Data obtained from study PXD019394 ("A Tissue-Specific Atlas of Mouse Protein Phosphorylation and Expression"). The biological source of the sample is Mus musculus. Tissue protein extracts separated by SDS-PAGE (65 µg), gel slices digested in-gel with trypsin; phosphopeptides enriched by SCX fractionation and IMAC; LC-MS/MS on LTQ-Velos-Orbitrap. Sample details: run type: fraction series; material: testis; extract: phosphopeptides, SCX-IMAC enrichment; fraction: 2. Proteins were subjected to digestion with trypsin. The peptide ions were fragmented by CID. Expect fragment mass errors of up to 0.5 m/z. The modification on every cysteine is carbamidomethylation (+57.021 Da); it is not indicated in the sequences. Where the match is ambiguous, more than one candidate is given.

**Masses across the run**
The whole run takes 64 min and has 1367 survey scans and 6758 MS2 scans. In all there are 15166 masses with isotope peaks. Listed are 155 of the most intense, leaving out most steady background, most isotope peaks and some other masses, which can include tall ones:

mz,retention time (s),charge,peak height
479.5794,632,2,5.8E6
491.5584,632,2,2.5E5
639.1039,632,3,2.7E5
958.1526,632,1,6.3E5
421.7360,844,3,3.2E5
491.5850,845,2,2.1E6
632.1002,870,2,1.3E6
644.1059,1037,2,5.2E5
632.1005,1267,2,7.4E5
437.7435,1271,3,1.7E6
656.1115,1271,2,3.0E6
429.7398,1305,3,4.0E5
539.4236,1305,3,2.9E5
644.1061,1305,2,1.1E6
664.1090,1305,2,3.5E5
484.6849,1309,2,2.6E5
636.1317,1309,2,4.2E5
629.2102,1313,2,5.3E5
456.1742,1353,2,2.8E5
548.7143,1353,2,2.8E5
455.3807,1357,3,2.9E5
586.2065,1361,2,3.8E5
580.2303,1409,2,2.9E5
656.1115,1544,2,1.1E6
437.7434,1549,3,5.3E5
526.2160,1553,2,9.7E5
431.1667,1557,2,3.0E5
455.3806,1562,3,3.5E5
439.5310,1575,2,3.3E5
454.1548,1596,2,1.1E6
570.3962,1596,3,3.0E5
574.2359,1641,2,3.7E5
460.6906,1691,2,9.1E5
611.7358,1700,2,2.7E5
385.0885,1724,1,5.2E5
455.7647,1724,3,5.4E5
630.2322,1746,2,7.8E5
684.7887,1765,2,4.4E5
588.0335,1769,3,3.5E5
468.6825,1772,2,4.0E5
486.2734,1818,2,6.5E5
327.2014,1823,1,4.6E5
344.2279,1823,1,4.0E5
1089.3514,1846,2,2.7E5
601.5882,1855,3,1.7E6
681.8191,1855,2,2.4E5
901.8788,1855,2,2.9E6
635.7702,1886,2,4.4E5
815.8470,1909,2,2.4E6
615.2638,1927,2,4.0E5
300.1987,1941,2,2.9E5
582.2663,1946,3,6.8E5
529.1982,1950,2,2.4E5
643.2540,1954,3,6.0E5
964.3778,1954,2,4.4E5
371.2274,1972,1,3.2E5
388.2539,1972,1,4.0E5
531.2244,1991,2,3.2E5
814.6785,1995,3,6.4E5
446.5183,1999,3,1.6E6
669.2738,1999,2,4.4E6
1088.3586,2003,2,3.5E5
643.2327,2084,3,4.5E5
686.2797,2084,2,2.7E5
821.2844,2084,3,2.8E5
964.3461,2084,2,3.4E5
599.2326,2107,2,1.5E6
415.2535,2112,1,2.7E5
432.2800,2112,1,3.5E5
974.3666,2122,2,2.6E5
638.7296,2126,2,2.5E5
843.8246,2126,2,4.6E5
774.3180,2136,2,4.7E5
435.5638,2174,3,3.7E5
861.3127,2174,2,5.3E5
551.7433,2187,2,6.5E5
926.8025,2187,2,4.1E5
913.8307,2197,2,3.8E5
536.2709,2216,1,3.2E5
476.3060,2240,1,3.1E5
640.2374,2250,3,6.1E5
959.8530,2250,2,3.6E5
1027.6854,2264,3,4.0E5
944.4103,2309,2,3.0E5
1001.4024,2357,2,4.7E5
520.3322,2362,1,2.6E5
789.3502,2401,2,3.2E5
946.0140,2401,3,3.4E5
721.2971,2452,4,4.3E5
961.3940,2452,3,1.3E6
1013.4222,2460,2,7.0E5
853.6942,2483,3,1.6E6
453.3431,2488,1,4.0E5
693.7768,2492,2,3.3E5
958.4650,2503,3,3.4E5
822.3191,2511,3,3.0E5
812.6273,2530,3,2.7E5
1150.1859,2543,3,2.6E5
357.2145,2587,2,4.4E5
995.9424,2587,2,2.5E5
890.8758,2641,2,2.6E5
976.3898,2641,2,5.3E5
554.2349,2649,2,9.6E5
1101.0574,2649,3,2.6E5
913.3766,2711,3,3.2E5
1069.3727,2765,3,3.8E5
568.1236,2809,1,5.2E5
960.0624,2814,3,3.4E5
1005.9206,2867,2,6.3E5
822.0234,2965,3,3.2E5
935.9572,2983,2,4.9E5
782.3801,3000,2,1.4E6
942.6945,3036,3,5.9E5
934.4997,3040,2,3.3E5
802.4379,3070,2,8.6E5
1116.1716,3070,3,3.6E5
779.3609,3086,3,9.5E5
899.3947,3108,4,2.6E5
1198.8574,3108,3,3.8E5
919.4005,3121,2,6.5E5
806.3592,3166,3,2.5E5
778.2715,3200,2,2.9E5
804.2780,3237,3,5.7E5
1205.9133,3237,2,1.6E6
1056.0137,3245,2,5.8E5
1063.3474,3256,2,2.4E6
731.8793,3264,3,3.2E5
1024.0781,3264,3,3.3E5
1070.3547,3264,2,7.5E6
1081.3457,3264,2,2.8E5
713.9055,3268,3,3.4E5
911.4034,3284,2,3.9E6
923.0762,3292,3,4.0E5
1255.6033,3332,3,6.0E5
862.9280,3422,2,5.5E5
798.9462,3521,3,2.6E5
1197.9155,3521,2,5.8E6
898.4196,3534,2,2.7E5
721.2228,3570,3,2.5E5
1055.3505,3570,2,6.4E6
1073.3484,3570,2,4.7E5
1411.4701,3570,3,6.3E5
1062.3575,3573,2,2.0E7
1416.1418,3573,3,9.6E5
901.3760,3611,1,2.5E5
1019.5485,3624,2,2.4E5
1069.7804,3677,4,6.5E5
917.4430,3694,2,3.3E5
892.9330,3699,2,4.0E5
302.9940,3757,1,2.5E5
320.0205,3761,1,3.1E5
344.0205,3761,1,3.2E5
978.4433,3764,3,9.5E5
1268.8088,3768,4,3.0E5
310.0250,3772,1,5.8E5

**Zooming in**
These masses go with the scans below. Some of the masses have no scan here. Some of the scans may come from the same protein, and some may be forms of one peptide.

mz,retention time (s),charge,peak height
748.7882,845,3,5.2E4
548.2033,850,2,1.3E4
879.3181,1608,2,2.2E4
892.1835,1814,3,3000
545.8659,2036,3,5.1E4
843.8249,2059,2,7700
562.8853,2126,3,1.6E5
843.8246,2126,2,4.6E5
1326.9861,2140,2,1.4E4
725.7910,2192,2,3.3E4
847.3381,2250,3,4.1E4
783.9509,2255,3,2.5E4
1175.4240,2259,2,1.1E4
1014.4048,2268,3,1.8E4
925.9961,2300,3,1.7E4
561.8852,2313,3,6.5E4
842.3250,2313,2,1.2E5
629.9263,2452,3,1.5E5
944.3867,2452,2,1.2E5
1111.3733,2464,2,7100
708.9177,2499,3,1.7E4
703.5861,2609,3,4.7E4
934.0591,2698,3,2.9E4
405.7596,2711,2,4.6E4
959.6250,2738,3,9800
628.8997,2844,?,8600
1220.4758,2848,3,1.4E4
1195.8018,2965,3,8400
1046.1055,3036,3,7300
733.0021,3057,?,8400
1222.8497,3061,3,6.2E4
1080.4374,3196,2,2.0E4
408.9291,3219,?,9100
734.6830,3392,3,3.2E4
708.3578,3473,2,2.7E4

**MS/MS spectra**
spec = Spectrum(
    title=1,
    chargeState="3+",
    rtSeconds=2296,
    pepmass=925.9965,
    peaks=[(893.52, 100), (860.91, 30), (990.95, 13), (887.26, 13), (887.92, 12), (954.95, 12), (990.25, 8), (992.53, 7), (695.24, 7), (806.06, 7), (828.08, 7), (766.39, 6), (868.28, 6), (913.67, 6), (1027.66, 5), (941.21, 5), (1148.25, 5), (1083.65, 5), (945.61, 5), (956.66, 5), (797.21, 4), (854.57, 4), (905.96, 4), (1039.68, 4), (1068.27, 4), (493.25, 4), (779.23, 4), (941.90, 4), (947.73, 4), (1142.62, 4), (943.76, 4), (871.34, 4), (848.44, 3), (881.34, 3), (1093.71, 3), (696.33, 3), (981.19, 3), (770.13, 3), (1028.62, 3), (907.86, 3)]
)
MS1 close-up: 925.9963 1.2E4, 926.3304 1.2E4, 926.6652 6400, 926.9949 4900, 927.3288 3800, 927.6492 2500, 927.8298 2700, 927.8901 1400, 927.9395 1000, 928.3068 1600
Peptide: SVS[Phospho]KESVAS[Phospho]MGADS[Phospho]GDDFASDGSSSR (45%); else S[Phospho]VSKESVAS[Phospho]MGADS[Phospho]GDDFASDGSSSR (30%); else SVSKES[Phospho]VAS[Phospho]MGADS[Phospho]GDDFASDGSSSR (10%)
The doubt is over which residue is modified.
Peak labels (top candidate): 493.25 y5 | 695.24 y7 | 696.33 y7 M+1 | 766.39 y8 | 868.28 b8 | 871.34 y17(2+) | 893.52 p-H3PO4(3+) | 905.96 y18-H3PO4(2+) | 954.95 y18(2+) | 990.25 y19(2+) | 992.53 b19-H3PO4(2+)

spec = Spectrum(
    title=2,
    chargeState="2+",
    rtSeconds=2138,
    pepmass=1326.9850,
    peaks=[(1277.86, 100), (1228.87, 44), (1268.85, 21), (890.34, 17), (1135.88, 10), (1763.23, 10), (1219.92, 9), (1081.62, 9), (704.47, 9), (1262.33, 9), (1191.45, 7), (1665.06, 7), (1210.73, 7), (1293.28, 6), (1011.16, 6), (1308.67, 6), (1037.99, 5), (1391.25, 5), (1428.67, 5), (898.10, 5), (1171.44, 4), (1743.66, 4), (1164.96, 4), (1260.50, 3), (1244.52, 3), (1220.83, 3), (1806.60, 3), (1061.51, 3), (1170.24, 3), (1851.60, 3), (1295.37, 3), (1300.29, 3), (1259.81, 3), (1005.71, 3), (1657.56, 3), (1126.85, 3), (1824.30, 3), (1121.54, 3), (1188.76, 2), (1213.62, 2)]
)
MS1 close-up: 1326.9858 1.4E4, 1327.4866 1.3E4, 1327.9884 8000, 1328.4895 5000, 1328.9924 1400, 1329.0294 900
Peptide: TNS[Phospho]PAYS[Phospho]DIS[Phospho]DAGEDGEGKVDSAK (55%); else TNS[Phospho]PAY[Phospho]SDIS[Phospho]DAGEDGEGKVDSAK (25%); else TNS[Phospho]PAY[Phospho]S[Phospho]DISDAGEDGEGKVDSAK (5%)
The doubt is over which residue is modified.
Peak labels (top candidate): 704.47 y7 | 890.34 y9 | 898.10 b8-H3PO4 | 1011.16 b9-H3PO4 | 1126.85 y21-H2O(2+) | 1135.88 y21(2+) | 1191.45 y12 | 1219.92 y22(2+) | 1244.52 y13-H2O | 1262.33 y13 | 1277.86 p-H3PO4(2+) | 1293.28 b11-H3PO4 | 1391.25 b11 | 1657.56 y16 | 1763.23 b15 | 1851.60 b17-H3PO4

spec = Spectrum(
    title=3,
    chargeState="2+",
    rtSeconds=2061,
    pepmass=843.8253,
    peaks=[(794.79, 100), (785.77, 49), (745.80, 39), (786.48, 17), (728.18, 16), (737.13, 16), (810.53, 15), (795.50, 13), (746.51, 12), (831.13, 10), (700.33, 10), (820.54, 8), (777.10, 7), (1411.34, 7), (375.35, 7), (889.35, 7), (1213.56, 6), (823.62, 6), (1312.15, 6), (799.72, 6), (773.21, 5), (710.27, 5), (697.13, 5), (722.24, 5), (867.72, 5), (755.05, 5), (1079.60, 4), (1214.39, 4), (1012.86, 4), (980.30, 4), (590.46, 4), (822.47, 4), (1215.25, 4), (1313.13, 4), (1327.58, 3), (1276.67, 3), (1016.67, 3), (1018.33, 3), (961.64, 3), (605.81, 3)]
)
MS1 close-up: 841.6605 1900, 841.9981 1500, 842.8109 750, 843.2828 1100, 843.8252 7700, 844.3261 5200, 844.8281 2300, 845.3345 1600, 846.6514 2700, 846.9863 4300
Peptide: RS[Phospho]SS[Phospho]ELS[Phospho]PEVVEK (55%); else RS[Phospho]S[Phospho]SELS[Phospho]PEVVEK (25%); else RSS[Phospho]S[Phospho]ELS[Phospho]PEVVEK (10%)
The doubt is over which residue is modified.
Peak labels (top candidate): 375.35 y3 | 700.33 y6 | 794.79 p-H3PO4(2+) | 820.54 b6 | 889.35 b7-H3PO4 | 1213.56 b9 | 1276.67 y10

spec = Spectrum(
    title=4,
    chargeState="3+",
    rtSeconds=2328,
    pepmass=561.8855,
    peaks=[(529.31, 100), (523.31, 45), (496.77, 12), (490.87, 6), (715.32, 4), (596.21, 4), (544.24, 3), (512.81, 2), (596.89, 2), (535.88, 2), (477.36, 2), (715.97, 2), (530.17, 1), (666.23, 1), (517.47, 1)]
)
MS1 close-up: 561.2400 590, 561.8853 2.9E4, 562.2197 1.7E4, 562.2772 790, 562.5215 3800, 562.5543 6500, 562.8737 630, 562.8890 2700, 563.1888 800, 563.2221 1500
Peptide: SS[Phospho]S[Phospho]AS[Phospho]PELKDGLPR (30%); else S[Phospho]SS[Phospho]AS[Phospho]PELKDGLPR (20%); else S[Phospho]S[Phospho]SAS[Phospho]PELKDGLPR (5%)
The doubt is over which residue is modified.
Peak labels (top candidate): 512.81 y9(2+) | 529.31 p-H3PO4(3+) | 596.21 y10(2+) | 715.32 y12(2+)

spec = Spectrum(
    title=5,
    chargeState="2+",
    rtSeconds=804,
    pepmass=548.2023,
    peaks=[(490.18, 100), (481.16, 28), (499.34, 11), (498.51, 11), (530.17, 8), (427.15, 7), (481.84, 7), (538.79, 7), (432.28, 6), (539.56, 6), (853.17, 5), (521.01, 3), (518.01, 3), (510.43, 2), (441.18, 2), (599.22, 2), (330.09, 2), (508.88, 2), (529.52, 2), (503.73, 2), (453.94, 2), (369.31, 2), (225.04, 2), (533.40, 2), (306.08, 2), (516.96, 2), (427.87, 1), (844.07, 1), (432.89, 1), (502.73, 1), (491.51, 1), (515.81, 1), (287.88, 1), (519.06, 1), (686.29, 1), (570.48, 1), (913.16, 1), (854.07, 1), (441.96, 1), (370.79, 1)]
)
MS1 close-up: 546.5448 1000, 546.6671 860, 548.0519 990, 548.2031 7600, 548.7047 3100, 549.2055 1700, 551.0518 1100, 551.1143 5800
Peptide: EIS[Phospho]SS[Phospho]PTSK (55%); else EISS[Phospho]S[Phospho]PTSK (25%); else EIS[Phospho]S[Phospho]SPTSK (5%)
The doubt is over which residue is modified.
Peak labels (top candidate): 427.15 y7(2+) | 432.28 y4 | 499.34 p-H3PO4(2+) | 599.22 y5 | 853.17 y7 | 854.07 y7 M+1

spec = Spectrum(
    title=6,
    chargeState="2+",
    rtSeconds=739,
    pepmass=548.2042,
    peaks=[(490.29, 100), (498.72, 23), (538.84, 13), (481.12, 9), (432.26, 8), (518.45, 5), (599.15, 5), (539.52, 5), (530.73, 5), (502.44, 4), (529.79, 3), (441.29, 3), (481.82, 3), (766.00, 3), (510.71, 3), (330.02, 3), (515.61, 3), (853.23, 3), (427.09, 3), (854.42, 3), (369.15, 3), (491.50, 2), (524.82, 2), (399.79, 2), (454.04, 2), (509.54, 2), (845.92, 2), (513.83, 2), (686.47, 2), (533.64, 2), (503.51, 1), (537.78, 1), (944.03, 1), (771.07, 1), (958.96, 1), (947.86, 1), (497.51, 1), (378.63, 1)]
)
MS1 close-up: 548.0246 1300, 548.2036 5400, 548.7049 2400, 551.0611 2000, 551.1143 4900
Peptide: EISS[Phospho]S[Phospho]PTSK (55%); else EIS[Phospho]SS[Phospho]PTSK (35%)
The doubt is over which residue is modified.
Peak labels (top candidate): 330.02 b3 | 427.09 y7(2+) | 432.26 y4 | 538.84 p-H2O(2+) | 599.15 y5 | 766.00 y6 | 853.23 y7

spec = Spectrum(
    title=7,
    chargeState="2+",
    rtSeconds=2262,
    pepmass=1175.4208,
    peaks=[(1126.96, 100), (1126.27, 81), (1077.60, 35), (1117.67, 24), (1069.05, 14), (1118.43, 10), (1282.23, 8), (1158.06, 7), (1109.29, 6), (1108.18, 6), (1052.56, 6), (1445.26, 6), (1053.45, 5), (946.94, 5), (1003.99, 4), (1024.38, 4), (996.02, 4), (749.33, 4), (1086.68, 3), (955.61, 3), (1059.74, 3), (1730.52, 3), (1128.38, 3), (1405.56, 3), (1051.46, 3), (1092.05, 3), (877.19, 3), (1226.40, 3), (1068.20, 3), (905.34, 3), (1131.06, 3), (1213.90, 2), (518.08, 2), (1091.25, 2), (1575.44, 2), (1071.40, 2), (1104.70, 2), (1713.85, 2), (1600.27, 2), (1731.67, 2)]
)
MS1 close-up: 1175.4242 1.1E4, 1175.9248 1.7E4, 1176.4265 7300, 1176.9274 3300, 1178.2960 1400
Peptide: NMGGPYGGGNYGPGGS[Phospho]GGS[Phospho]GGYGGR (90%)
Peak labels: 749.33 y9-H3PO4 | 877.19 a10 | 905.34 b10 | 946.94 y21-H3PO4(2+) | 1003.99 y23-H3PO4(2+) | 1024.38 y22(2+) | 1051.46 b11-NH3 | 1068.20 b11 | 1071.40 y11 | 1108.18 b12-NH3 | 1126.27 p-H3PO4(2+) | 1128.38 y12 | 1282.23 y14 | 1405.56 b16-H3PO4 | 1445.26 y15 | 1575.44 y18-H3PO4 | 1730.52 y19 | 1731.67 y19 M+1

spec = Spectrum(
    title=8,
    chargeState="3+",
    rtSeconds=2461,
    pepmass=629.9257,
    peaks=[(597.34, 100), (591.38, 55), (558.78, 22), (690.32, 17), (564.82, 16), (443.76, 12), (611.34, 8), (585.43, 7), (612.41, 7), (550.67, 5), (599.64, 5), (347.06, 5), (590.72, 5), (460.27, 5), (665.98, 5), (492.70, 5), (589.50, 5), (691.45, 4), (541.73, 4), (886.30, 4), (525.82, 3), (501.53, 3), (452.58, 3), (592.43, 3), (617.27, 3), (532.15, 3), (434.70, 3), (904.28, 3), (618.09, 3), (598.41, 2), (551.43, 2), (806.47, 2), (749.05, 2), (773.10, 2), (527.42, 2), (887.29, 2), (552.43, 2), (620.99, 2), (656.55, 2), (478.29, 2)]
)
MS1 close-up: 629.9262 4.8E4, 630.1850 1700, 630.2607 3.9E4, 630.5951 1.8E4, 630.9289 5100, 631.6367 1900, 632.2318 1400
Peptide: GS[Phospho]LS[Phospho]RSSS[Phospho]PVTELTAR (30%); else GS[Phospho]LSRS[Phospho]SS[Phospho]PVTELTAR (20%); else GSLS[Phospho]RS[Phospho]SS[Phospho]PVTELTAR (10%); else GS[Phospho]LSRSS[Phospho]S[Phospho]PVTELTAR (10%)
The doubt is over which residue is modified.
Peak labels (top candidate): 347.06 y3 | 443.76 y8(2+) | 452.58 b8-H3PO4(2+) | 460.27 y4 | 527.42 y9(2+) | 597.34 p-H3PO4(3+) | 599.64 b10(2+) | 611.34 y15(3+) | 665.98 b12-H3PO4(2+) | 690.32 y6 | 691.45 y6 M+1 | 773.10 b14-H3PO4(2+) | 904.28 b8-H3PO4

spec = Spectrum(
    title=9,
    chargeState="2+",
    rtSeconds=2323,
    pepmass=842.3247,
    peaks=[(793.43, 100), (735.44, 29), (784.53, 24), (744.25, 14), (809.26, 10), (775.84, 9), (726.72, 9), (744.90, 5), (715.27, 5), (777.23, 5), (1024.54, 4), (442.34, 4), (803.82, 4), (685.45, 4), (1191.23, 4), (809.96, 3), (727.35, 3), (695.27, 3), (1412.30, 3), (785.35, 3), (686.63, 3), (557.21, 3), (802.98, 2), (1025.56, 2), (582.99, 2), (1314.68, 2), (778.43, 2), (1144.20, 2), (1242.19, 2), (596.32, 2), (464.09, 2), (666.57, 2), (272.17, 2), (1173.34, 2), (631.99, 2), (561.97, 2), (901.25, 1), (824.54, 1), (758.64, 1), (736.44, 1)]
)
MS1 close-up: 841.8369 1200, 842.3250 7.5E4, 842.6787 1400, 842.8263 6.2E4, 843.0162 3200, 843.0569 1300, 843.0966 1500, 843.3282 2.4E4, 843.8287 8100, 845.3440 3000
Peptide: S[Phospho]SS[Phospho]AS[Phospho]PELKDGLPR (70%); else SS[Phospho]S[Phospho]AS[Phospho]PELKDGLPR (25%); else S[Phospho]S[Phospho]SAS[Phospho]PELKDGLPR (5%)
The doubt is over which residue is modified.
Peak labels (top candidate): 272.17 y2 | 442.34 y4 | 464.09 y8(2+) | 557.21 y5 | 561.97 b5-H3PO4 | 582.99 y11-H3PO4(2+) | 596.32 y10(2+) | 685.45 y6 | 715.27 y12(2+) | 793.43 p-H3PO4(2+) | 901.25 b8-H3PO4 | 1024.54 y9 | 1025.56 y9 M+1 | 1144.20 b10-H3PO4 | 1242.19 b10 | 1314.68 b12-H3PO4 | 1412.30 b12

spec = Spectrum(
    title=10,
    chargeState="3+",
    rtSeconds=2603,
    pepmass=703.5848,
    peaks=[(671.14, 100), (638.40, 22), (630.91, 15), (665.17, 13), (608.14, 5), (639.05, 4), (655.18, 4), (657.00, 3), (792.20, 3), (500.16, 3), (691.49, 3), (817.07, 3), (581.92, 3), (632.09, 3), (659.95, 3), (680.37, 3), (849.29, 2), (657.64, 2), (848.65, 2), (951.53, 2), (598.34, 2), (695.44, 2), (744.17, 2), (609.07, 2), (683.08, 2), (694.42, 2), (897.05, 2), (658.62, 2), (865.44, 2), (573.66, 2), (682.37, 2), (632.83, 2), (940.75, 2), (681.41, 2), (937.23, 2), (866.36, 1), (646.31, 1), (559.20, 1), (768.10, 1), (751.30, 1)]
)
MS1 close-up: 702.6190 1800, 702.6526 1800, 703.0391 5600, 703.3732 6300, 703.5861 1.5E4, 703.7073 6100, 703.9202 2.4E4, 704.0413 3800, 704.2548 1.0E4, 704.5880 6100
Peptide: MSCFS[Phospho]RPS[Phospho]MS[Phospho]PTPLDR (30%); else MSCFS[Phospho]RPSMS[Phospho]PT[Phospho]PLDR (20%); else MSCFS[Phospho]RPS[Phospho]MSPT[Phospho]PLDR (15%); else MS[Phospho]CFSRPS[Phospho]MS[Phospho]PTPLDR (10%)
The doubt is over which residue is modified.
Peak labels (top candidate): 500.16 y4 | 630.91 y10(2+) | 665.17 a5 | 671.14 p-H3PO4(3+) | 680.37 y6-H2O | 792.20 y12(2+) | 817.07 y13-H3PO4(2+) | 849.29 b6

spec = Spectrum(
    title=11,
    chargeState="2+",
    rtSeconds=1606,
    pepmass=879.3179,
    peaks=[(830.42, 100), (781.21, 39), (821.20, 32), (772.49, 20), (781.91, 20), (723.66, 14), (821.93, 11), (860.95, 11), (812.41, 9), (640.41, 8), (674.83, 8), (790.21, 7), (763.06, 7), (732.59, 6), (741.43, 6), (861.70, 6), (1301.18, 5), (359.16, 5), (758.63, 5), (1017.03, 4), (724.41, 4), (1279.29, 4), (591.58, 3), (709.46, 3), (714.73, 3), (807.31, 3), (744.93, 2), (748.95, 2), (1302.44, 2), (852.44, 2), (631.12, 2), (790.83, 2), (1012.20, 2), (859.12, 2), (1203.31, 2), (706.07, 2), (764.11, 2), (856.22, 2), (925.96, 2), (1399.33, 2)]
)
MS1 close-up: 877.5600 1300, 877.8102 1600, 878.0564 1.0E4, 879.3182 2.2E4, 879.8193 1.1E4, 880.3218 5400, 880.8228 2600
Peptide: SGS[Phospho]S[Phospho]PGLRDGSGT[Phospho]PSR (50%); else SGS[Phospho]S[Phospho]PGLRDGS[Phospho]GTPSR (20%); else S[Phospho]GSS[Phospho]PGLRDGSGT[Phospho]PSR (5%)
The doubt is over which residue is modified.
Peak labels (top candidate): 359.16 y3 | 640.41 y12(2+) | 674.83 y13-H3PO4(2+) | 714.73 y13-H2O(2+) | 723.66 y13(2+) | 807.31 y14(2+) | 830.42 p-H3PO4(2+) | 856.22 y8 | 1012.20 y9 | 1017.03 b9 | 1279.29 y12 | 1301.18 b13-H3PO4 | 1399.33 b13

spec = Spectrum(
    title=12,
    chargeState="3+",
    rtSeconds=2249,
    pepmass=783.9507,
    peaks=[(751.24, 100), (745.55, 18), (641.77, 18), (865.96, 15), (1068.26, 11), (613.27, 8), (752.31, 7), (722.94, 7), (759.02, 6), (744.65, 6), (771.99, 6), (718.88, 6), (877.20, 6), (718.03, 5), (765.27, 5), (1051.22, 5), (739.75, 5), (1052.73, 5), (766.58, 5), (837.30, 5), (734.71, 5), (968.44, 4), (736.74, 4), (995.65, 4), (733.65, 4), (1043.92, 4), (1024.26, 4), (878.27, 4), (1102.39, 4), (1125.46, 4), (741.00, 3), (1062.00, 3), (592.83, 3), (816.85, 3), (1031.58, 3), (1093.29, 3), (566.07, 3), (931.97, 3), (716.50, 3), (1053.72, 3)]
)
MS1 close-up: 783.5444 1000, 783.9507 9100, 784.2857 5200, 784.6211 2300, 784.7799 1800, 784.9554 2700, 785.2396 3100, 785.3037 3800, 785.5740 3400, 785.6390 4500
Peptide: NMGGPYGGGNYGPGGS[Phospho]GGS[Phospho]GGYGGR (75%); else NMGGPYGGGNYGPGGSGGS[Phospho]GGY[Phospho]GGR (10%); else NMGGPYGGGNYGPGGS[Phospho]GGSGGY[Phospho]GGR (5%)
The doubt is over which residue is modified.
Peak labels (top candidate): 613.27 y13(2+) | 641.77 y14(2+) | 733.65 y7 | 734.71 b8 | 751.24 p-H3PO4(3+) | 865.96 y19(2+)

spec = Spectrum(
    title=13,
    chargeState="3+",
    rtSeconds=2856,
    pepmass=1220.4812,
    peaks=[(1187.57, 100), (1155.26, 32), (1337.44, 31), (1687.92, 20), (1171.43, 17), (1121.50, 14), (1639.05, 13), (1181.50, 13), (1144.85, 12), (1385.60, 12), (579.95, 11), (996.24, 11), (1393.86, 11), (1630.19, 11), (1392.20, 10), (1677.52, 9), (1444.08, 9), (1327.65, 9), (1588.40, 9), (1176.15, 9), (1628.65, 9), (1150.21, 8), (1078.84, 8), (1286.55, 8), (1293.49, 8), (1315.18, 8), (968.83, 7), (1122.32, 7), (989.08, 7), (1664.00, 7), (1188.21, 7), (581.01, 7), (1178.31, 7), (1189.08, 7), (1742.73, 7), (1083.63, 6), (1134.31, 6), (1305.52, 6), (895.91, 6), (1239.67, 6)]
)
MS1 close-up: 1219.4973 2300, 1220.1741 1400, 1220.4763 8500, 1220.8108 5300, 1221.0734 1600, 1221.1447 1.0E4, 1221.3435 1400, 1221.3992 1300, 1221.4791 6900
Peptide: NAVGTEWDIPRNES[Phospho]S[Phospho]DSALGDSES[Phospho]EDTGPDIR (15%); else NAVGTEWDIPRNES[Phospho]S[Phospho]DSALGDS[Phospho]ESEDTGPDIR (15%); else NAVGTEWDIPRNESSDS[Phospho]ALGDS[Phospho]ES[Phospho]EDTGPDIR (10%); else NAVGTEWDIPRNES[Phospho]S[Phospho]DS[Phospho]ALGDSESEDTGPDIR (10%)
The doubt is over which residue is modified.
Peak labels (top candidate): 996.24 b18-H3PO4(2+) | 1083.63 b10 | 1121.50 b20-H2O(2+) | 1144.85 y20-H2O(2+) | 1181.50 y10-NH3 | 1239.67 b11 | 1337.44 y23(2+) | 1393.86 y24(2+) | 1444.08 b25(2+) | 1639.05 y29-H3PO4(2+) | 1677.52 b30-H2O(2+) | 1687.92 y29(2+)

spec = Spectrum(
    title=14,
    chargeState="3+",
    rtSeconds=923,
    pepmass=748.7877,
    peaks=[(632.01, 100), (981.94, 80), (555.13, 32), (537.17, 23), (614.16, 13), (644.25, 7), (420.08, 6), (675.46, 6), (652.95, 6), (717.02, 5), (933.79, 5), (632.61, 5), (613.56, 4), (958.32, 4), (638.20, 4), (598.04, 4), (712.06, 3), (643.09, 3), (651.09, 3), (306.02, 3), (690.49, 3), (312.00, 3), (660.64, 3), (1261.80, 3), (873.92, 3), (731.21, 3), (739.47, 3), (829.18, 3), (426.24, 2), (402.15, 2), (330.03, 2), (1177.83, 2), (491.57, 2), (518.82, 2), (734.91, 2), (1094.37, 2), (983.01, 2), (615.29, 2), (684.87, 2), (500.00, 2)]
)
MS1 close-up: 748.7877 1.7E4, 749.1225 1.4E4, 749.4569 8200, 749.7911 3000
Peptide: unknown

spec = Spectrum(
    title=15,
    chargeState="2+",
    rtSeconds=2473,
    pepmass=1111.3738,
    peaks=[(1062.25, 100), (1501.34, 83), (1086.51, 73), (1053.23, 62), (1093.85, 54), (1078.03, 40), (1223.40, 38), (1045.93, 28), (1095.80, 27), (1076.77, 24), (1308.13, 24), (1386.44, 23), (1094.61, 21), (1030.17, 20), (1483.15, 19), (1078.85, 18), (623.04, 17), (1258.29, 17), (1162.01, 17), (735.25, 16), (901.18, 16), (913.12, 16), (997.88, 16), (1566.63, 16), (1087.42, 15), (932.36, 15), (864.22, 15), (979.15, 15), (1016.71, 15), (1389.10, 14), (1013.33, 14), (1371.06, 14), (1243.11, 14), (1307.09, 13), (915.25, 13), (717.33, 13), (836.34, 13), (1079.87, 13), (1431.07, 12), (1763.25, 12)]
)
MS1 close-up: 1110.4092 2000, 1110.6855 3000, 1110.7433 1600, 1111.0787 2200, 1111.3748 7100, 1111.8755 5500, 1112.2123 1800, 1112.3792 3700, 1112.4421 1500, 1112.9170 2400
Peptide: S[Phospho]LCS[Phospho]LDYEDDEDDTQEK (90%)
Peak labels: 623.04 b5-H3PO4 | 717.33 y6-H2O | 735.25 y6 | 836.34 b6 | 864.22 y7 | 901.18 b7-H3PO4 | 1030.17 b8-H3PO4 | 1062.25 p-H3PO4(2+) | 1223.40 y10 | 1386.44 y11 | 1501.34 y12

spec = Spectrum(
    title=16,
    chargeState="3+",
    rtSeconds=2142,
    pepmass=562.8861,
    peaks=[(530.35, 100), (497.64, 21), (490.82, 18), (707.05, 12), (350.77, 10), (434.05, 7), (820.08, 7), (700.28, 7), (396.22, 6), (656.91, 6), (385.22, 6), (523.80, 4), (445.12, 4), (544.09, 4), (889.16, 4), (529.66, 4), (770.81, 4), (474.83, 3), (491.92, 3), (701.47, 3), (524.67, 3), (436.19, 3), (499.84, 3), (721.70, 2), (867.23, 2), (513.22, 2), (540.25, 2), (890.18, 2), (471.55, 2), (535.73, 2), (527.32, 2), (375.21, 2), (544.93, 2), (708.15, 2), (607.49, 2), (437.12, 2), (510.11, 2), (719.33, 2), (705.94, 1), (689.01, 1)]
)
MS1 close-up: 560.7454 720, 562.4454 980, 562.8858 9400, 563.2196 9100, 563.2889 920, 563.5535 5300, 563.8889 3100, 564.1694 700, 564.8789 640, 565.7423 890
Peptide: RS[Phospho]S[Phospho]SELS[Phospho]PEVVEK (35%); else RS[Phospho]SS[Phospho]ELS[Phospho]PEVVEK (30%); else RSS[Phospho]S[Phospho]ELS[Phospho]PEVVEK (30%)
The doubt is over which residue is modified.
Peak labels (top candidate): 350.77 y6(2+) | 385.22 y7-H3PO4(2+) | 434.05 y7(2+) | 445.12 b7-H3PO4(2+) | 490.82 y8(2+) | 530.35 p-H3PO4(3+) | 700.28 y6 | 701.47 y6 M+1 | 707.05 b5 | 708.15 b5 M+1 | 721.70 b12-H3PO4(2+) | 770.81 b12(2+) | 820.08 b6 | 867.23 y7 | 889.16 b7-H3PO4 | 890.18 b7-H3PO4 M+1

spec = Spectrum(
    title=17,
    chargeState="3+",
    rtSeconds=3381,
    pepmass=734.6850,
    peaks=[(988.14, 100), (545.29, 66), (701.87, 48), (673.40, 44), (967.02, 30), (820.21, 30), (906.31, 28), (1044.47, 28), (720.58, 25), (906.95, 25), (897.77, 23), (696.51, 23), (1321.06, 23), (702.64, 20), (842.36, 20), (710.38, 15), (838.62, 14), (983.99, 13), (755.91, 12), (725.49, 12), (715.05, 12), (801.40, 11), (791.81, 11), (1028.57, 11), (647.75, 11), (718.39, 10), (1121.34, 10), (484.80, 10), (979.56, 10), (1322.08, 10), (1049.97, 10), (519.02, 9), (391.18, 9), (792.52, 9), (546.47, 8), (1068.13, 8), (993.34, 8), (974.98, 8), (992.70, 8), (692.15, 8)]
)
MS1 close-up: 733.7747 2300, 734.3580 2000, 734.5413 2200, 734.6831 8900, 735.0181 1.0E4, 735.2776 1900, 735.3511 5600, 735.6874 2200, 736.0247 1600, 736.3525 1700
Peptide: [Carbamyl]-ALYQTEAFTADFQQPTEAK (85%)
Peak labels: 391.18 b3 | 545.29 y5 | 546.47 y5 M+1 | 673.40 y6 | 718.39 y13-H2O(2+) | 791.81 y14(2+) | 801.40 y7 | 820.21 b7 or b14-H2O(2+) | 842.36 y15(2+) | 906.31 y16(2+) | 983.99 b17-H2O(2+) | 988.14 y17(2+) | 993.34 b17(2+) | 1028.57 b18(2+) | 1044.47 y18(2+)

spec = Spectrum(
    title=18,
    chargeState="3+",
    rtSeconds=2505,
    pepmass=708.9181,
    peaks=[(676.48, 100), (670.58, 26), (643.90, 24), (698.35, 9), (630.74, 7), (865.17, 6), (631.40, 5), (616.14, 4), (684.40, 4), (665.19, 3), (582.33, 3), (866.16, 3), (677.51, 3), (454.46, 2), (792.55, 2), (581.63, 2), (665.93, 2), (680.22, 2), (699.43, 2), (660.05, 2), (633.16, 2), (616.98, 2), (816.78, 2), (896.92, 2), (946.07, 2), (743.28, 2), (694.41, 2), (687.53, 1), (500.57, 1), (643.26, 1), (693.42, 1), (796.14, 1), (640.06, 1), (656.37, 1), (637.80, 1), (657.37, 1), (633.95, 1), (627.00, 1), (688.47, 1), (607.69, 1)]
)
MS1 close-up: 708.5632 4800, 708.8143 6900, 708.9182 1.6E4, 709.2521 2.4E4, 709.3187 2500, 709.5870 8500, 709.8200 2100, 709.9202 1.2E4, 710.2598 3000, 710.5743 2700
Peptide: M[Oxidation]SCFS[Phospho]RPS[Phospho]MS[Phospho]PTPLDR (85%); else M[Oxidation]SCFS[Phospho]RPSMS[Phospho]PT[Phospho]PLDR (5%)
The doubt is over which residue is modified.
Peak labels (top candidate): 665.19 b10-H3PO4(2+) | 676.48 p-H3PO4(3+) | 698.35 y6 | 699.43 y6 M+1 | 792.55 y12(2+)

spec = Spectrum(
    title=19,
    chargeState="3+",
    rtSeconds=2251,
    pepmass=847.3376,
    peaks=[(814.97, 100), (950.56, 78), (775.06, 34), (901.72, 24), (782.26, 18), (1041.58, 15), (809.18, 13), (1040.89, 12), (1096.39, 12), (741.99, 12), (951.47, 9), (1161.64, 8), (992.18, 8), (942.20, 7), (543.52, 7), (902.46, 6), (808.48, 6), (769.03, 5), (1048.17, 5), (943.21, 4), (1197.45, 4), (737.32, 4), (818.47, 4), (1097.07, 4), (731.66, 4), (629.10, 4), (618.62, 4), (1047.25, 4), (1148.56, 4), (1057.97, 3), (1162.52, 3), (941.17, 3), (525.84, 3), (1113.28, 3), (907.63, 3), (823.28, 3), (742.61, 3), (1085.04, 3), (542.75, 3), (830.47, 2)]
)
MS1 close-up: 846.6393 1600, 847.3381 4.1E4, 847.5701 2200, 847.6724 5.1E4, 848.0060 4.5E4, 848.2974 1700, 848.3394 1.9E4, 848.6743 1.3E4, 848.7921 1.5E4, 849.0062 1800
Peptide: SMLQT[Phospho]PPDQNLSGS[Phospho]KS[Phospho]PCPQK (55%); else SMLQT[Phospho]PPDQNLS[Phospho]GSKS[Phospho]PCPQK (25%); else SMLQT[Phospho]PPDQNLS[Phospho]GS[Phospho]KSPCPQK (5%)
The doubt is over which residue is modified.
Peak labels (top candidate): 525.84 y9-H3PO4(2+) | 737.32 b7-H3PO4 | 775.06 y19(3+) | 809.18 b14(2+) | 814.97 p-H3PO4(3+) | 901.72 y15(2+) or y16-H3PO4(2+) | 907.63 b16-H3PO4(2+) | 950.56 y16(2+) | 992.18 y17-H3PO4(2+) | 1040.89 y17(2+) | 1096.39 y18-NH3(2+) or y18-H2O(2+) | 1161.64 y19(2+) | 1197.45 b20(2+)

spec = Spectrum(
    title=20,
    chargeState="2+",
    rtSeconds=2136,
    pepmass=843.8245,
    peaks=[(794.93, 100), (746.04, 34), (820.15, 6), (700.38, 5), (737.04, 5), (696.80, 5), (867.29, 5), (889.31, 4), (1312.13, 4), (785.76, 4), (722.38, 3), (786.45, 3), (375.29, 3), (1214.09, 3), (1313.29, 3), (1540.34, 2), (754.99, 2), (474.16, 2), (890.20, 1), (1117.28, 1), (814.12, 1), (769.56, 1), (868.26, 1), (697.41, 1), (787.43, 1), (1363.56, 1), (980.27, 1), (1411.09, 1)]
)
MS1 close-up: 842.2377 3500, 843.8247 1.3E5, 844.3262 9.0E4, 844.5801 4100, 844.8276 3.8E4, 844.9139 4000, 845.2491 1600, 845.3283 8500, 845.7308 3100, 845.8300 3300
Peptide: RS[Phospho]SS[Phospho]ELS[Phospho]PEVVEK (45%); else RS[Phospho]S[Phospho]SELS[Phospho]PEVVEK (45%)
The doubt is over which residue is modified.
Peak labels (top candidate): 375.29 y3 | 474.16 y4 | 700.38 y6 | 722.38 b6-H3PO4 | 794.93 p-H3PO4(2+) | 820.15 b6 | 867.29 y7 | 868.26 y7 M+1 | 889.31 b7-H3PO4 | 890.20 b7-H3PO4 M+1 | 1312.13 b10 | 1540.34 b12

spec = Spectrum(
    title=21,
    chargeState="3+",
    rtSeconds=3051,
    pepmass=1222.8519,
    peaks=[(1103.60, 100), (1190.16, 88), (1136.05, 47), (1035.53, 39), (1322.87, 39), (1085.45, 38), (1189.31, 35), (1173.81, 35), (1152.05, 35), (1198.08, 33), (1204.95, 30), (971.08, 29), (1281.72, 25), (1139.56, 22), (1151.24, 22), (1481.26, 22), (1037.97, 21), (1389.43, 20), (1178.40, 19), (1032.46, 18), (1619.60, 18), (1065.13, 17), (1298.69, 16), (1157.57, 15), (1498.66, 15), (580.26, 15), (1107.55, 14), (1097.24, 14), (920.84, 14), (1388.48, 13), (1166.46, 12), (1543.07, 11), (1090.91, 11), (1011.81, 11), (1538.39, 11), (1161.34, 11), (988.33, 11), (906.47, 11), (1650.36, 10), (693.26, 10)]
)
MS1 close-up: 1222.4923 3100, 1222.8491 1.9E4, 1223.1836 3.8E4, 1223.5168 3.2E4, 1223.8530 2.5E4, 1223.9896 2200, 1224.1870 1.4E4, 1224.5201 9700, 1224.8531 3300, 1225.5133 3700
Peptide: EMPGS[Phospho]NIES[Phospho]S[Phospho]PEVEERPAVLSALDQSQSQPSK (75%)
Peak labels: 906.47 y17(2+) | 971.08 y18(2+) | 1035.53 y19(2+) | 1085.45 y20(2+) | 1189.31 y22-H2O(2+) | 1190.16 p-H3PO4(3+) | 1198.08 y22(2+) | 1281.72 y23(2+) | 1388.48 y13 | 1389.43 b24(2+) | 1481.26 b12-NH3 | 1498.66 b12 | 1543.07 y27(2+) | 1619.60 b29-H3PO4(2+)

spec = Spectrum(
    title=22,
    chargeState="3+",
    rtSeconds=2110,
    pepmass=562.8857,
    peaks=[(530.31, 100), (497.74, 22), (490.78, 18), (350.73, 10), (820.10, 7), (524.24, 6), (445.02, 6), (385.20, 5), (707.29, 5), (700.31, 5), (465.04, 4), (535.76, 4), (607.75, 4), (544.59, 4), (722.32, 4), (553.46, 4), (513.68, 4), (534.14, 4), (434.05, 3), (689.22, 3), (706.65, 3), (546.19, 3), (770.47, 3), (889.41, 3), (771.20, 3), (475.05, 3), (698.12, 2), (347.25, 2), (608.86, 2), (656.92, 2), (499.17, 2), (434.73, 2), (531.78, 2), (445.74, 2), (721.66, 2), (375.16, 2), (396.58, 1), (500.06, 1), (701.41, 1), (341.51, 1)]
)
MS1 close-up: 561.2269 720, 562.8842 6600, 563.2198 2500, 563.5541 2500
Peptide: RS[Phospho]SS[Phospho]ELS[Phospho]PEVVEK (45%); else RS[Phospho]S[Phospho]SELS[Phospho]PEVVEK (40%); else RSS[Phospho]S[Phospho]ELS[Phospho]PEVVEK (10%)
The doubt is over which residue is modified.
Peak labels (top candidate): 350.73 y6(2+) | 385.20 y7-H3PO4(2+) | 445.02 b7-H3PO4(2+) | 490.78 y8(2+) | 530.31 p-H3PO4(3+) | 700.31 y6 | 701.41 y6 M+1 | 707.29 b5 | 820.10 b6

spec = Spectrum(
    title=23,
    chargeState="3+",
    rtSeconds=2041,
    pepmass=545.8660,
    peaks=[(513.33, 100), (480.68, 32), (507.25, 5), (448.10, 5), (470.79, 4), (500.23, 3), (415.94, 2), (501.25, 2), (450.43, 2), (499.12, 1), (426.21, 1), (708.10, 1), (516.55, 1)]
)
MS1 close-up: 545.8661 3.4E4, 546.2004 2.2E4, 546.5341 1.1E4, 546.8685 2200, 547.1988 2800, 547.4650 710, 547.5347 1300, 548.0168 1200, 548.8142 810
Peptide: DS[Phospho]RSLS[Phospho]YS[Phospho]PVER (20%); else DSRS[Phospho]LS[Phospho]YS[Phospho]PVER (15%); else DS[Phospho]RS[Phospho]LSYS[Phospho]PVER (10%)
The doubt is over which residue is modified.
Peak labels (top candidate): 415.94 y6(2+) | 500.23 y4 | 513.33 p-H3PO4(3+)

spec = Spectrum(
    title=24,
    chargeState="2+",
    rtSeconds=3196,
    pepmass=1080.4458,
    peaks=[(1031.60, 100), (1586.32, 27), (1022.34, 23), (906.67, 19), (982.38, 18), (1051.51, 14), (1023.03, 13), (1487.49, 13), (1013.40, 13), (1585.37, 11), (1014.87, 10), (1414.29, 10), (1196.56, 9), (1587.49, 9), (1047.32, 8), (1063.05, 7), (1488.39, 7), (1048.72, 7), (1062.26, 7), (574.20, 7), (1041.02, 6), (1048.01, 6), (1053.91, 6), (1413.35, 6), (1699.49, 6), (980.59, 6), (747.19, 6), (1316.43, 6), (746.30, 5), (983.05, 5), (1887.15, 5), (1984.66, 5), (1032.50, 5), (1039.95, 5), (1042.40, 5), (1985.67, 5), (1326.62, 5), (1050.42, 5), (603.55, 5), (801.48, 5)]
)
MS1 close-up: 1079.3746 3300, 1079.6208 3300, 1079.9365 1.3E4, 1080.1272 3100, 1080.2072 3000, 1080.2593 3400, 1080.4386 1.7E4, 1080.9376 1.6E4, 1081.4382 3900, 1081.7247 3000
Peptide: VTFLIGDSM[Oxidation]S[Phospho]PDS[Phospho]DTELR with an M+1 precursor (30%); else VTFLIGDSM[Oxidation]S[Phospho]PDSDT[Phospho]ELR with an M+1 precursor (15%); else VTFLIGDSM[Oxidation]SPDS[Phospho]DT[Phospho]ELR with an M+1 precursor (5%)
The doubt is over which residue is modified.
Peak labels (top candidate): 574.20 b5 | 746.30 b7 | 906.67 y15(2+) | 980.59 b9 | 1413.35 y11 | 1487.49 y13-H3PO4 | 1488.39 y13-H3PO4 M+1 | 1585.37 y13 | 1984.66 b17 | 1985.67 b17 M+1

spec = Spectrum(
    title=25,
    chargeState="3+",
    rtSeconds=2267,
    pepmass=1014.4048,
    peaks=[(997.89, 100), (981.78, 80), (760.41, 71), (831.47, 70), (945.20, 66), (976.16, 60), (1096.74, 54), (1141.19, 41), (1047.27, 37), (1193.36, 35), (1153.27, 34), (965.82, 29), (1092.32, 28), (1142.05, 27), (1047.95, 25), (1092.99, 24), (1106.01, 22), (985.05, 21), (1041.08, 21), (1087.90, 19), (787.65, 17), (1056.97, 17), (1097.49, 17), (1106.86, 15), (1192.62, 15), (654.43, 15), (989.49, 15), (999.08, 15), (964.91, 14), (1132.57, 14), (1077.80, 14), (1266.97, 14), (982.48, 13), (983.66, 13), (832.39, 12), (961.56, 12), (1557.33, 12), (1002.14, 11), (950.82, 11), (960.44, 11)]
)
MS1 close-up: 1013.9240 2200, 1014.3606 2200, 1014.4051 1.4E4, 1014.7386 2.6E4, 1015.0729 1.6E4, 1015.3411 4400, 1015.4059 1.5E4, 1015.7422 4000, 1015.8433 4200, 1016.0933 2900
Peptide: ATNLAGETES[Phospho]VS[Phospho]DCADNVSEAPATSEQK (50%); else ATNLAGET[Phospho]ESVS[Phospho]DCADNVSEAPATSEQK (15%); else AT[Phospho]NLAGETESVS[Phospho]DCADNVSEAPATSEQK (15%); else AT[Phospho]NLAGETES[Phospho]VSDCADNVSEAPATSEQK (5%)
The doubt is over which residue is modified.
Peak labels (top candidate): 760.41 y7 | 831.47 y8 | 832.39 y8 M+1 | 945.20 y17(2+) | 960.44 y9 | 981.78 p-H3PO4(3+) | 997.89 b18(2+) | 1047.27 y10 | 1056.97 b20-H3PO4(2+) | 1077.80 y19(2+) | 1092.32 b21-H3PO4(2+) | 1106.01 b20(2+) | 1132.57 b21-H2O(2+) | 1141.19 b22-H3PO4(2+) or b21(2+) | 1153.27 b11 | 1193.36 y21(2+) | 1266.97 b24-H2O(2+)

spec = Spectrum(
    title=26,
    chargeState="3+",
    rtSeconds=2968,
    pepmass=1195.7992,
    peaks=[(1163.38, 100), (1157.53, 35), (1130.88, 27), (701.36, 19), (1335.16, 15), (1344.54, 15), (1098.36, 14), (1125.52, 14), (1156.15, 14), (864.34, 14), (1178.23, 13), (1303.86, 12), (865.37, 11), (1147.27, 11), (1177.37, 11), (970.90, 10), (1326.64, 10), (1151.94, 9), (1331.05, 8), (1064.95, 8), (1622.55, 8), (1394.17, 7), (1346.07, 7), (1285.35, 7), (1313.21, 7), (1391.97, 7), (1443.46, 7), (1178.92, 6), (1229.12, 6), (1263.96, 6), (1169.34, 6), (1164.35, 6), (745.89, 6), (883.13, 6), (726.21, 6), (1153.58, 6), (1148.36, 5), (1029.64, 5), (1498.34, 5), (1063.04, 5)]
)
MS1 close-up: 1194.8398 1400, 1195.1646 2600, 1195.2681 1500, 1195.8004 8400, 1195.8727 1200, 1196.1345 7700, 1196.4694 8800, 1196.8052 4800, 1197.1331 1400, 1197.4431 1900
Peptide: NLNNS[Phospho]NLFS[Phospho]PVNHDSEDLAS[Phospho]PSEYPENGER (35%); else NLNNSNLFS[Phospho]PVNHDS[Phospho]EDLAS[Phospho]PSEYPENGER (30%)
The doubt is over which residue is modified.
Peak labels (top candidate): 701.36 y6 | 864.34 y7 | 1029.64 b17(2+) | 1147.27 b9-NH3 | 1148.36 b9-NH3 M+1 | 1151.94 y29-H2O(3+) | 1156.15 b20-H3PO4(2+) | 1163.38 p-H3PO4(3+) | 1177.37 y10 | 1326.64 y11-H2O | 1344.54 y11 | 1394.17 b24-H3PO4(2+) | 1622.55 y27(2+)

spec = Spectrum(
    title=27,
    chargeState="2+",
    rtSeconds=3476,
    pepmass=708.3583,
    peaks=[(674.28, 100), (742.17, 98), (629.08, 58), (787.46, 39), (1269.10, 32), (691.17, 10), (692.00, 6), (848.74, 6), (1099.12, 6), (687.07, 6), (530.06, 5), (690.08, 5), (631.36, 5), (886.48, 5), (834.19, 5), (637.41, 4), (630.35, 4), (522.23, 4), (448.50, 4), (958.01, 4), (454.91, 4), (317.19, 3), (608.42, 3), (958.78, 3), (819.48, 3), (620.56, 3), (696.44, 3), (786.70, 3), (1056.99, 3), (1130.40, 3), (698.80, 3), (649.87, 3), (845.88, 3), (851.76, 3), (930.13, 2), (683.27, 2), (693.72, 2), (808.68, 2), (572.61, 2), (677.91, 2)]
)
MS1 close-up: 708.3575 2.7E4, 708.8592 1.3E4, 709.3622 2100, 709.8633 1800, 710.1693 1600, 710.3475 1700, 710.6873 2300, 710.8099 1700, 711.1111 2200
Peptide: [Carbamyl]-LEEDVLPEMGIK (90%)
Peak labels: 317.19 y3 | 530.06 b4 | 629.08 b5 | 630.35 y11(2+) | 674.28 y6 | 742.17 b6 | 787.46 y7 | 886.48 y8 | 1130.40 y10

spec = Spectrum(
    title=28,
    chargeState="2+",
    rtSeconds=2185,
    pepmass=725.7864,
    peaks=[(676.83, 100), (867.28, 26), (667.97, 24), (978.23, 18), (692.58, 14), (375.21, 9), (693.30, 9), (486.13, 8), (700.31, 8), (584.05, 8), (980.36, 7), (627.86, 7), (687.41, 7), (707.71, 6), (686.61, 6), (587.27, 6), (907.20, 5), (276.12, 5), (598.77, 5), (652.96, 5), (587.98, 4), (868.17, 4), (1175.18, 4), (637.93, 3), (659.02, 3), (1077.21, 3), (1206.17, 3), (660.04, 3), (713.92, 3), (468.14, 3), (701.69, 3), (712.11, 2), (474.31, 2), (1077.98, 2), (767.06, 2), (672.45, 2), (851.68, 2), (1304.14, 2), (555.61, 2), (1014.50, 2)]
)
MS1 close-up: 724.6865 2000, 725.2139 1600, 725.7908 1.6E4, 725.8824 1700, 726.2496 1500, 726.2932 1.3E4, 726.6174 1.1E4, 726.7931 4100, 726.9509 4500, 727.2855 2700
Peptide: S[Phospho]SSELS[Phospho]PEVVEK (60%); else SS[Phospho]SELS[Phospho]PEVVEK (25%)
The doubt is over which residue is modified.
Peak labels (top candidate): 276.12 y2 | 375.21 y3 | 474.31 y4 | 486.13 b5-H3PO4 | 584.05 b5 | 598.77 y10(2+) | 652.96 b6-H3PO4 | 676.83 p-H3PO4(2+) | 700.31 y6 | 867.28 y7 | 868.17 y7 M+1 | 978.23 b9-H3PO4 | 980.36 y8 | 1077.21 b10-H3PO4 | 1175.18 b10

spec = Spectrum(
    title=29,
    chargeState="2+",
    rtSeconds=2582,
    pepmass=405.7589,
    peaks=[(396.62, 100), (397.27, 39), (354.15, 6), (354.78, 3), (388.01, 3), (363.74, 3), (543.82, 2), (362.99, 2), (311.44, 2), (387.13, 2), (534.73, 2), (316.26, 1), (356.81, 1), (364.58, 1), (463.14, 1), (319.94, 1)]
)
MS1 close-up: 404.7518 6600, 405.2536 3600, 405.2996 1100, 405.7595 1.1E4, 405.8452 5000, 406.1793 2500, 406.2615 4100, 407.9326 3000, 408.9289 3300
Peptide: unknown

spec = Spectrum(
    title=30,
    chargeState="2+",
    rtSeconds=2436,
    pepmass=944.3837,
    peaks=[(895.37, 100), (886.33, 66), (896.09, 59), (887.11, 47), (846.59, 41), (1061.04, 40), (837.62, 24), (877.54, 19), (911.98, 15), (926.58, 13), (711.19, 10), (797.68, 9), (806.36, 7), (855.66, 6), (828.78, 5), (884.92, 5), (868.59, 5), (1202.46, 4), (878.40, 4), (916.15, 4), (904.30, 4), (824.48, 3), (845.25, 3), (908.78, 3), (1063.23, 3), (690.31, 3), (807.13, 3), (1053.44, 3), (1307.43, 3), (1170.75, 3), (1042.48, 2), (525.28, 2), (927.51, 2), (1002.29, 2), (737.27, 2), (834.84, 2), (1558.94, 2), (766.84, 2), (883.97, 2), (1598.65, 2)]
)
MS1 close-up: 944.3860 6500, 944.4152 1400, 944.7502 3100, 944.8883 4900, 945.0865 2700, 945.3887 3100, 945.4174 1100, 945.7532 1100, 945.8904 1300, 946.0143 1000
Peptide: GSLS[Phospho]RS[Phospho]SS[Phospho]PVTELTAR (40%); else GSLS[Phospho]RSS[Phospho]S[Phospho]PVTELTAR (15%); else GS[Phospho]LSRS[Phospho]SS[Phospho]PVTELTAR (10%)
The doubt is over which residue is modified.
Peak labels (top candidate): 690.31 y6 | 737.27 b7-H3PO4 | 766.84 y13-H3PO4(2+) | 868.59 y8-H2O | 886.33 y8 | 895.37 p-H3PO4(2+) | 904.30 b8-H3PO4 | 916.15 y15(2+) | 1002.29 b8 | 1042.48 y10-H3PO4 | 1053.44 y9 | 1307.43 y11

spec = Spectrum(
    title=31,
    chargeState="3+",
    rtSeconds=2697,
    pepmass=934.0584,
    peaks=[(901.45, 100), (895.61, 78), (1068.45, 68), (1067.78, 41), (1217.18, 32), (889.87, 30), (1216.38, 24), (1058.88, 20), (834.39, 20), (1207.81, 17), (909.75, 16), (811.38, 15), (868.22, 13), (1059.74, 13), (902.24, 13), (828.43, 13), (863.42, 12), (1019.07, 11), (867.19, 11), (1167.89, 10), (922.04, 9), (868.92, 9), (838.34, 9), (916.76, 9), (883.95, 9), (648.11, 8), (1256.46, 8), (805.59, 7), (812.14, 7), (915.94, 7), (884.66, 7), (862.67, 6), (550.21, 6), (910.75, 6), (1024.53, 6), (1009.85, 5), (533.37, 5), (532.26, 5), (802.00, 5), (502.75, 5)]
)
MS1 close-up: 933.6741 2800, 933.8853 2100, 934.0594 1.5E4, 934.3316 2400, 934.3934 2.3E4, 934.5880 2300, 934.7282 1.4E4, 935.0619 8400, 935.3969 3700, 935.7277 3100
Peptide: none found

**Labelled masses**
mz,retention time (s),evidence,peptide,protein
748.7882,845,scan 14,no label,-
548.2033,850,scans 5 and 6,EISS[Phospho]S[Phospho]PTSK (site uncertain),Srrm2
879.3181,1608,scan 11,SGS[Phospho]S[Phospho]PGLRDGSGT[Phospho]PSR (uncertain),"Srrm2, if the peptide is right"
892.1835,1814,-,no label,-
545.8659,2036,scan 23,DS[Phospho]RSLS[Phospho]YS[Phospho]PVER (only a guess),"Srrm2, if the peptide is right"
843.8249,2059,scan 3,RS[Phospho]SS[Phospho]ELS[Phospho]PEVVEK (site uncertain),Srrm2
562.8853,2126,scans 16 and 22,RS[Phospho]SS[Phospho]ELS[Phospho]PEVVEK (site uncertain),Srrm2
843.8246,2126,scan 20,RS[Phospho]SS[Phospho]ELS[Phospho]PEVVEK (site uncertain),Srrm2
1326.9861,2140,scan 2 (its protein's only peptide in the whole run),TNS[Phospho]PAYS[Phospho]DIS[Phospho]DAGEDGEGKVDSAK (uncertain),"Znf609, if the peptide is right (rests on one peptide)"
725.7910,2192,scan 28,S[Phospho]SSELS[Phospho]PEVVEK (site uncertain),Srrm2
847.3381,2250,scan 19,SMLQT[Phospho]PPDQNLSGS[Phospho]KS[Phospho]PCPQK (site uncertain),Srrm2
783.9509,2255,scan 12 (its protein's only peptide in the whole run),NMGGPYGGGNYGPGGS[Phospho]GGS[Phospho]GGYGGR (site uncertain),Hnrnpa2b1 (rests on one peptide)
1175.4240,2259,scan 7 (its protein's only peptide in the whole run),NMGGPYGGGNYGPGGS[Phospho]GGS[Phospho]GGYGGR,Hnrnpa2b1 (rests on one peptide)
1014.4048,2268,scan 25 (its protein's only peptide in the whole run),ATNLAGETES[Phospho]VS[Phospho]DCADNVSEAPATSEQK (site uncertain),Lrba (rests on one peptide)
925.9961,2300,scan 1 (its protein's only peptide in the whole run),SVS[Phospho]KESVAS[Phospho]MGADS[Phospho]GDDFASDGSSSR (only a guess),"Golga1, if the peptide is right (rests on one peptide)"
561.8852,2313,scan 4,SS[Phospho]S[Phospho]AS[Phospho]PELKDGLPR (only a guess),"Srrm2, if the peptide is right"
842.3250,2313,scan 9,S[Phospho]SS[Phospho]AS[Phospho]PELKDGLPR (site uncertain),Srrm2
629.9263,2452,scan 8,GS[Phospho]LS[Phospho]RSSS[Phospho]PVTELTAR (only a guess),"Srrm2, if the peptide is right"
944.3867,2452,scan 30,GSLS[Phospho]RS[Phospho]SS[Phospho]PVTELTAR (only a guess),"Srrm2, if the peptide is right"
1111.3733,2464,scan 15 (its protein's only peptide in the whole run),S[Phospho]LCS[Phospho]LDYEDDEDDTQEK,Fam53a (rests on one peptide)
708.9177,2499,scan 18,M[Oxidation]SCFS[Phospho]RPS[Phospho]MS[Phospho]PTPLDR (site uncertain),Srrm2
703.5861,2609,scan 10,MSCFS[Phospho]RPS[Phospho]MS[Phospho]PTPLDR (only a guess),"Srrm2, if the peptide is right"
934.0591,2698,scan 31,no label,-
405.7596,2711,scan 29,no label,-
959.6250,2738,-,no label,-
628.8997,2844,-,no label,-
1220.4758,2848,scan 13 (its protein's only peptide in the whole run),NAVGTEWDIPRNES[Phospho]S[Phospho]DSALGDSES[Phospho]EDTGPDIR (only a guess),"Fnip1, if the peptide is right (rests on one peptide)"
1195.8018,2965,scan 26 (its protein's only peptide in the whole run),NLNNS[Phospho]NLFS[Phospho]PVNHDSEDLAS[Phospho]PSEYPENGER (only a guess),"Nup98, if the peptide is right (rests on one peptide)"
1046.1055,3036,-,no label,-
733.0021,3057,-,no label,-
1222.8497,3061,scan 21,EMPGS[Phospho]NIES[Phospho]S[Phospho]PEVEERPAVLSALDQSQSQPSK (uncertain),"Srrm2, if the peptide is right"
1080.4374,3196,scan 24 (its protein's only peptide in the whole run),VTFLIGDSM[Oxidation]S[Phospho]PDS[Phospho]DTELR with an M+1 precursor (only a guess),"Fnip1, if the peptide is right (rests on one peptide)"
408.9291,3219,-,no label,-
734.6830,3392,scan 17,[Carbamyl]-ALYQTEAFTADFQQPTEAK,Serpina3k
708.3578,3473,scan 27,[Carbamyl]-LEEDVLPEMGIK,Serpina3k

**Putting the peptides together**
- Scans 3, 5, 6, 9, 16, 18, 19, 20, 22 and 28: 6 peptides of Serine/arginine repetitive matrix protein 2 (Srrm2, Q8BTI8). These scans cover residues 450-458, 969-989, 1337-1349, 1376-1389 and 2066-2081 of its 2703 residues. Scans 4, 8, 10, 11, 21, 23 and 30 may belong here too.
- Scans 17 and 27: 2 peptides of Serine protease inhibitor A3K (Serpina3k, P07759). These scans cover residues 158-176 and 323-334 of its 418 residues.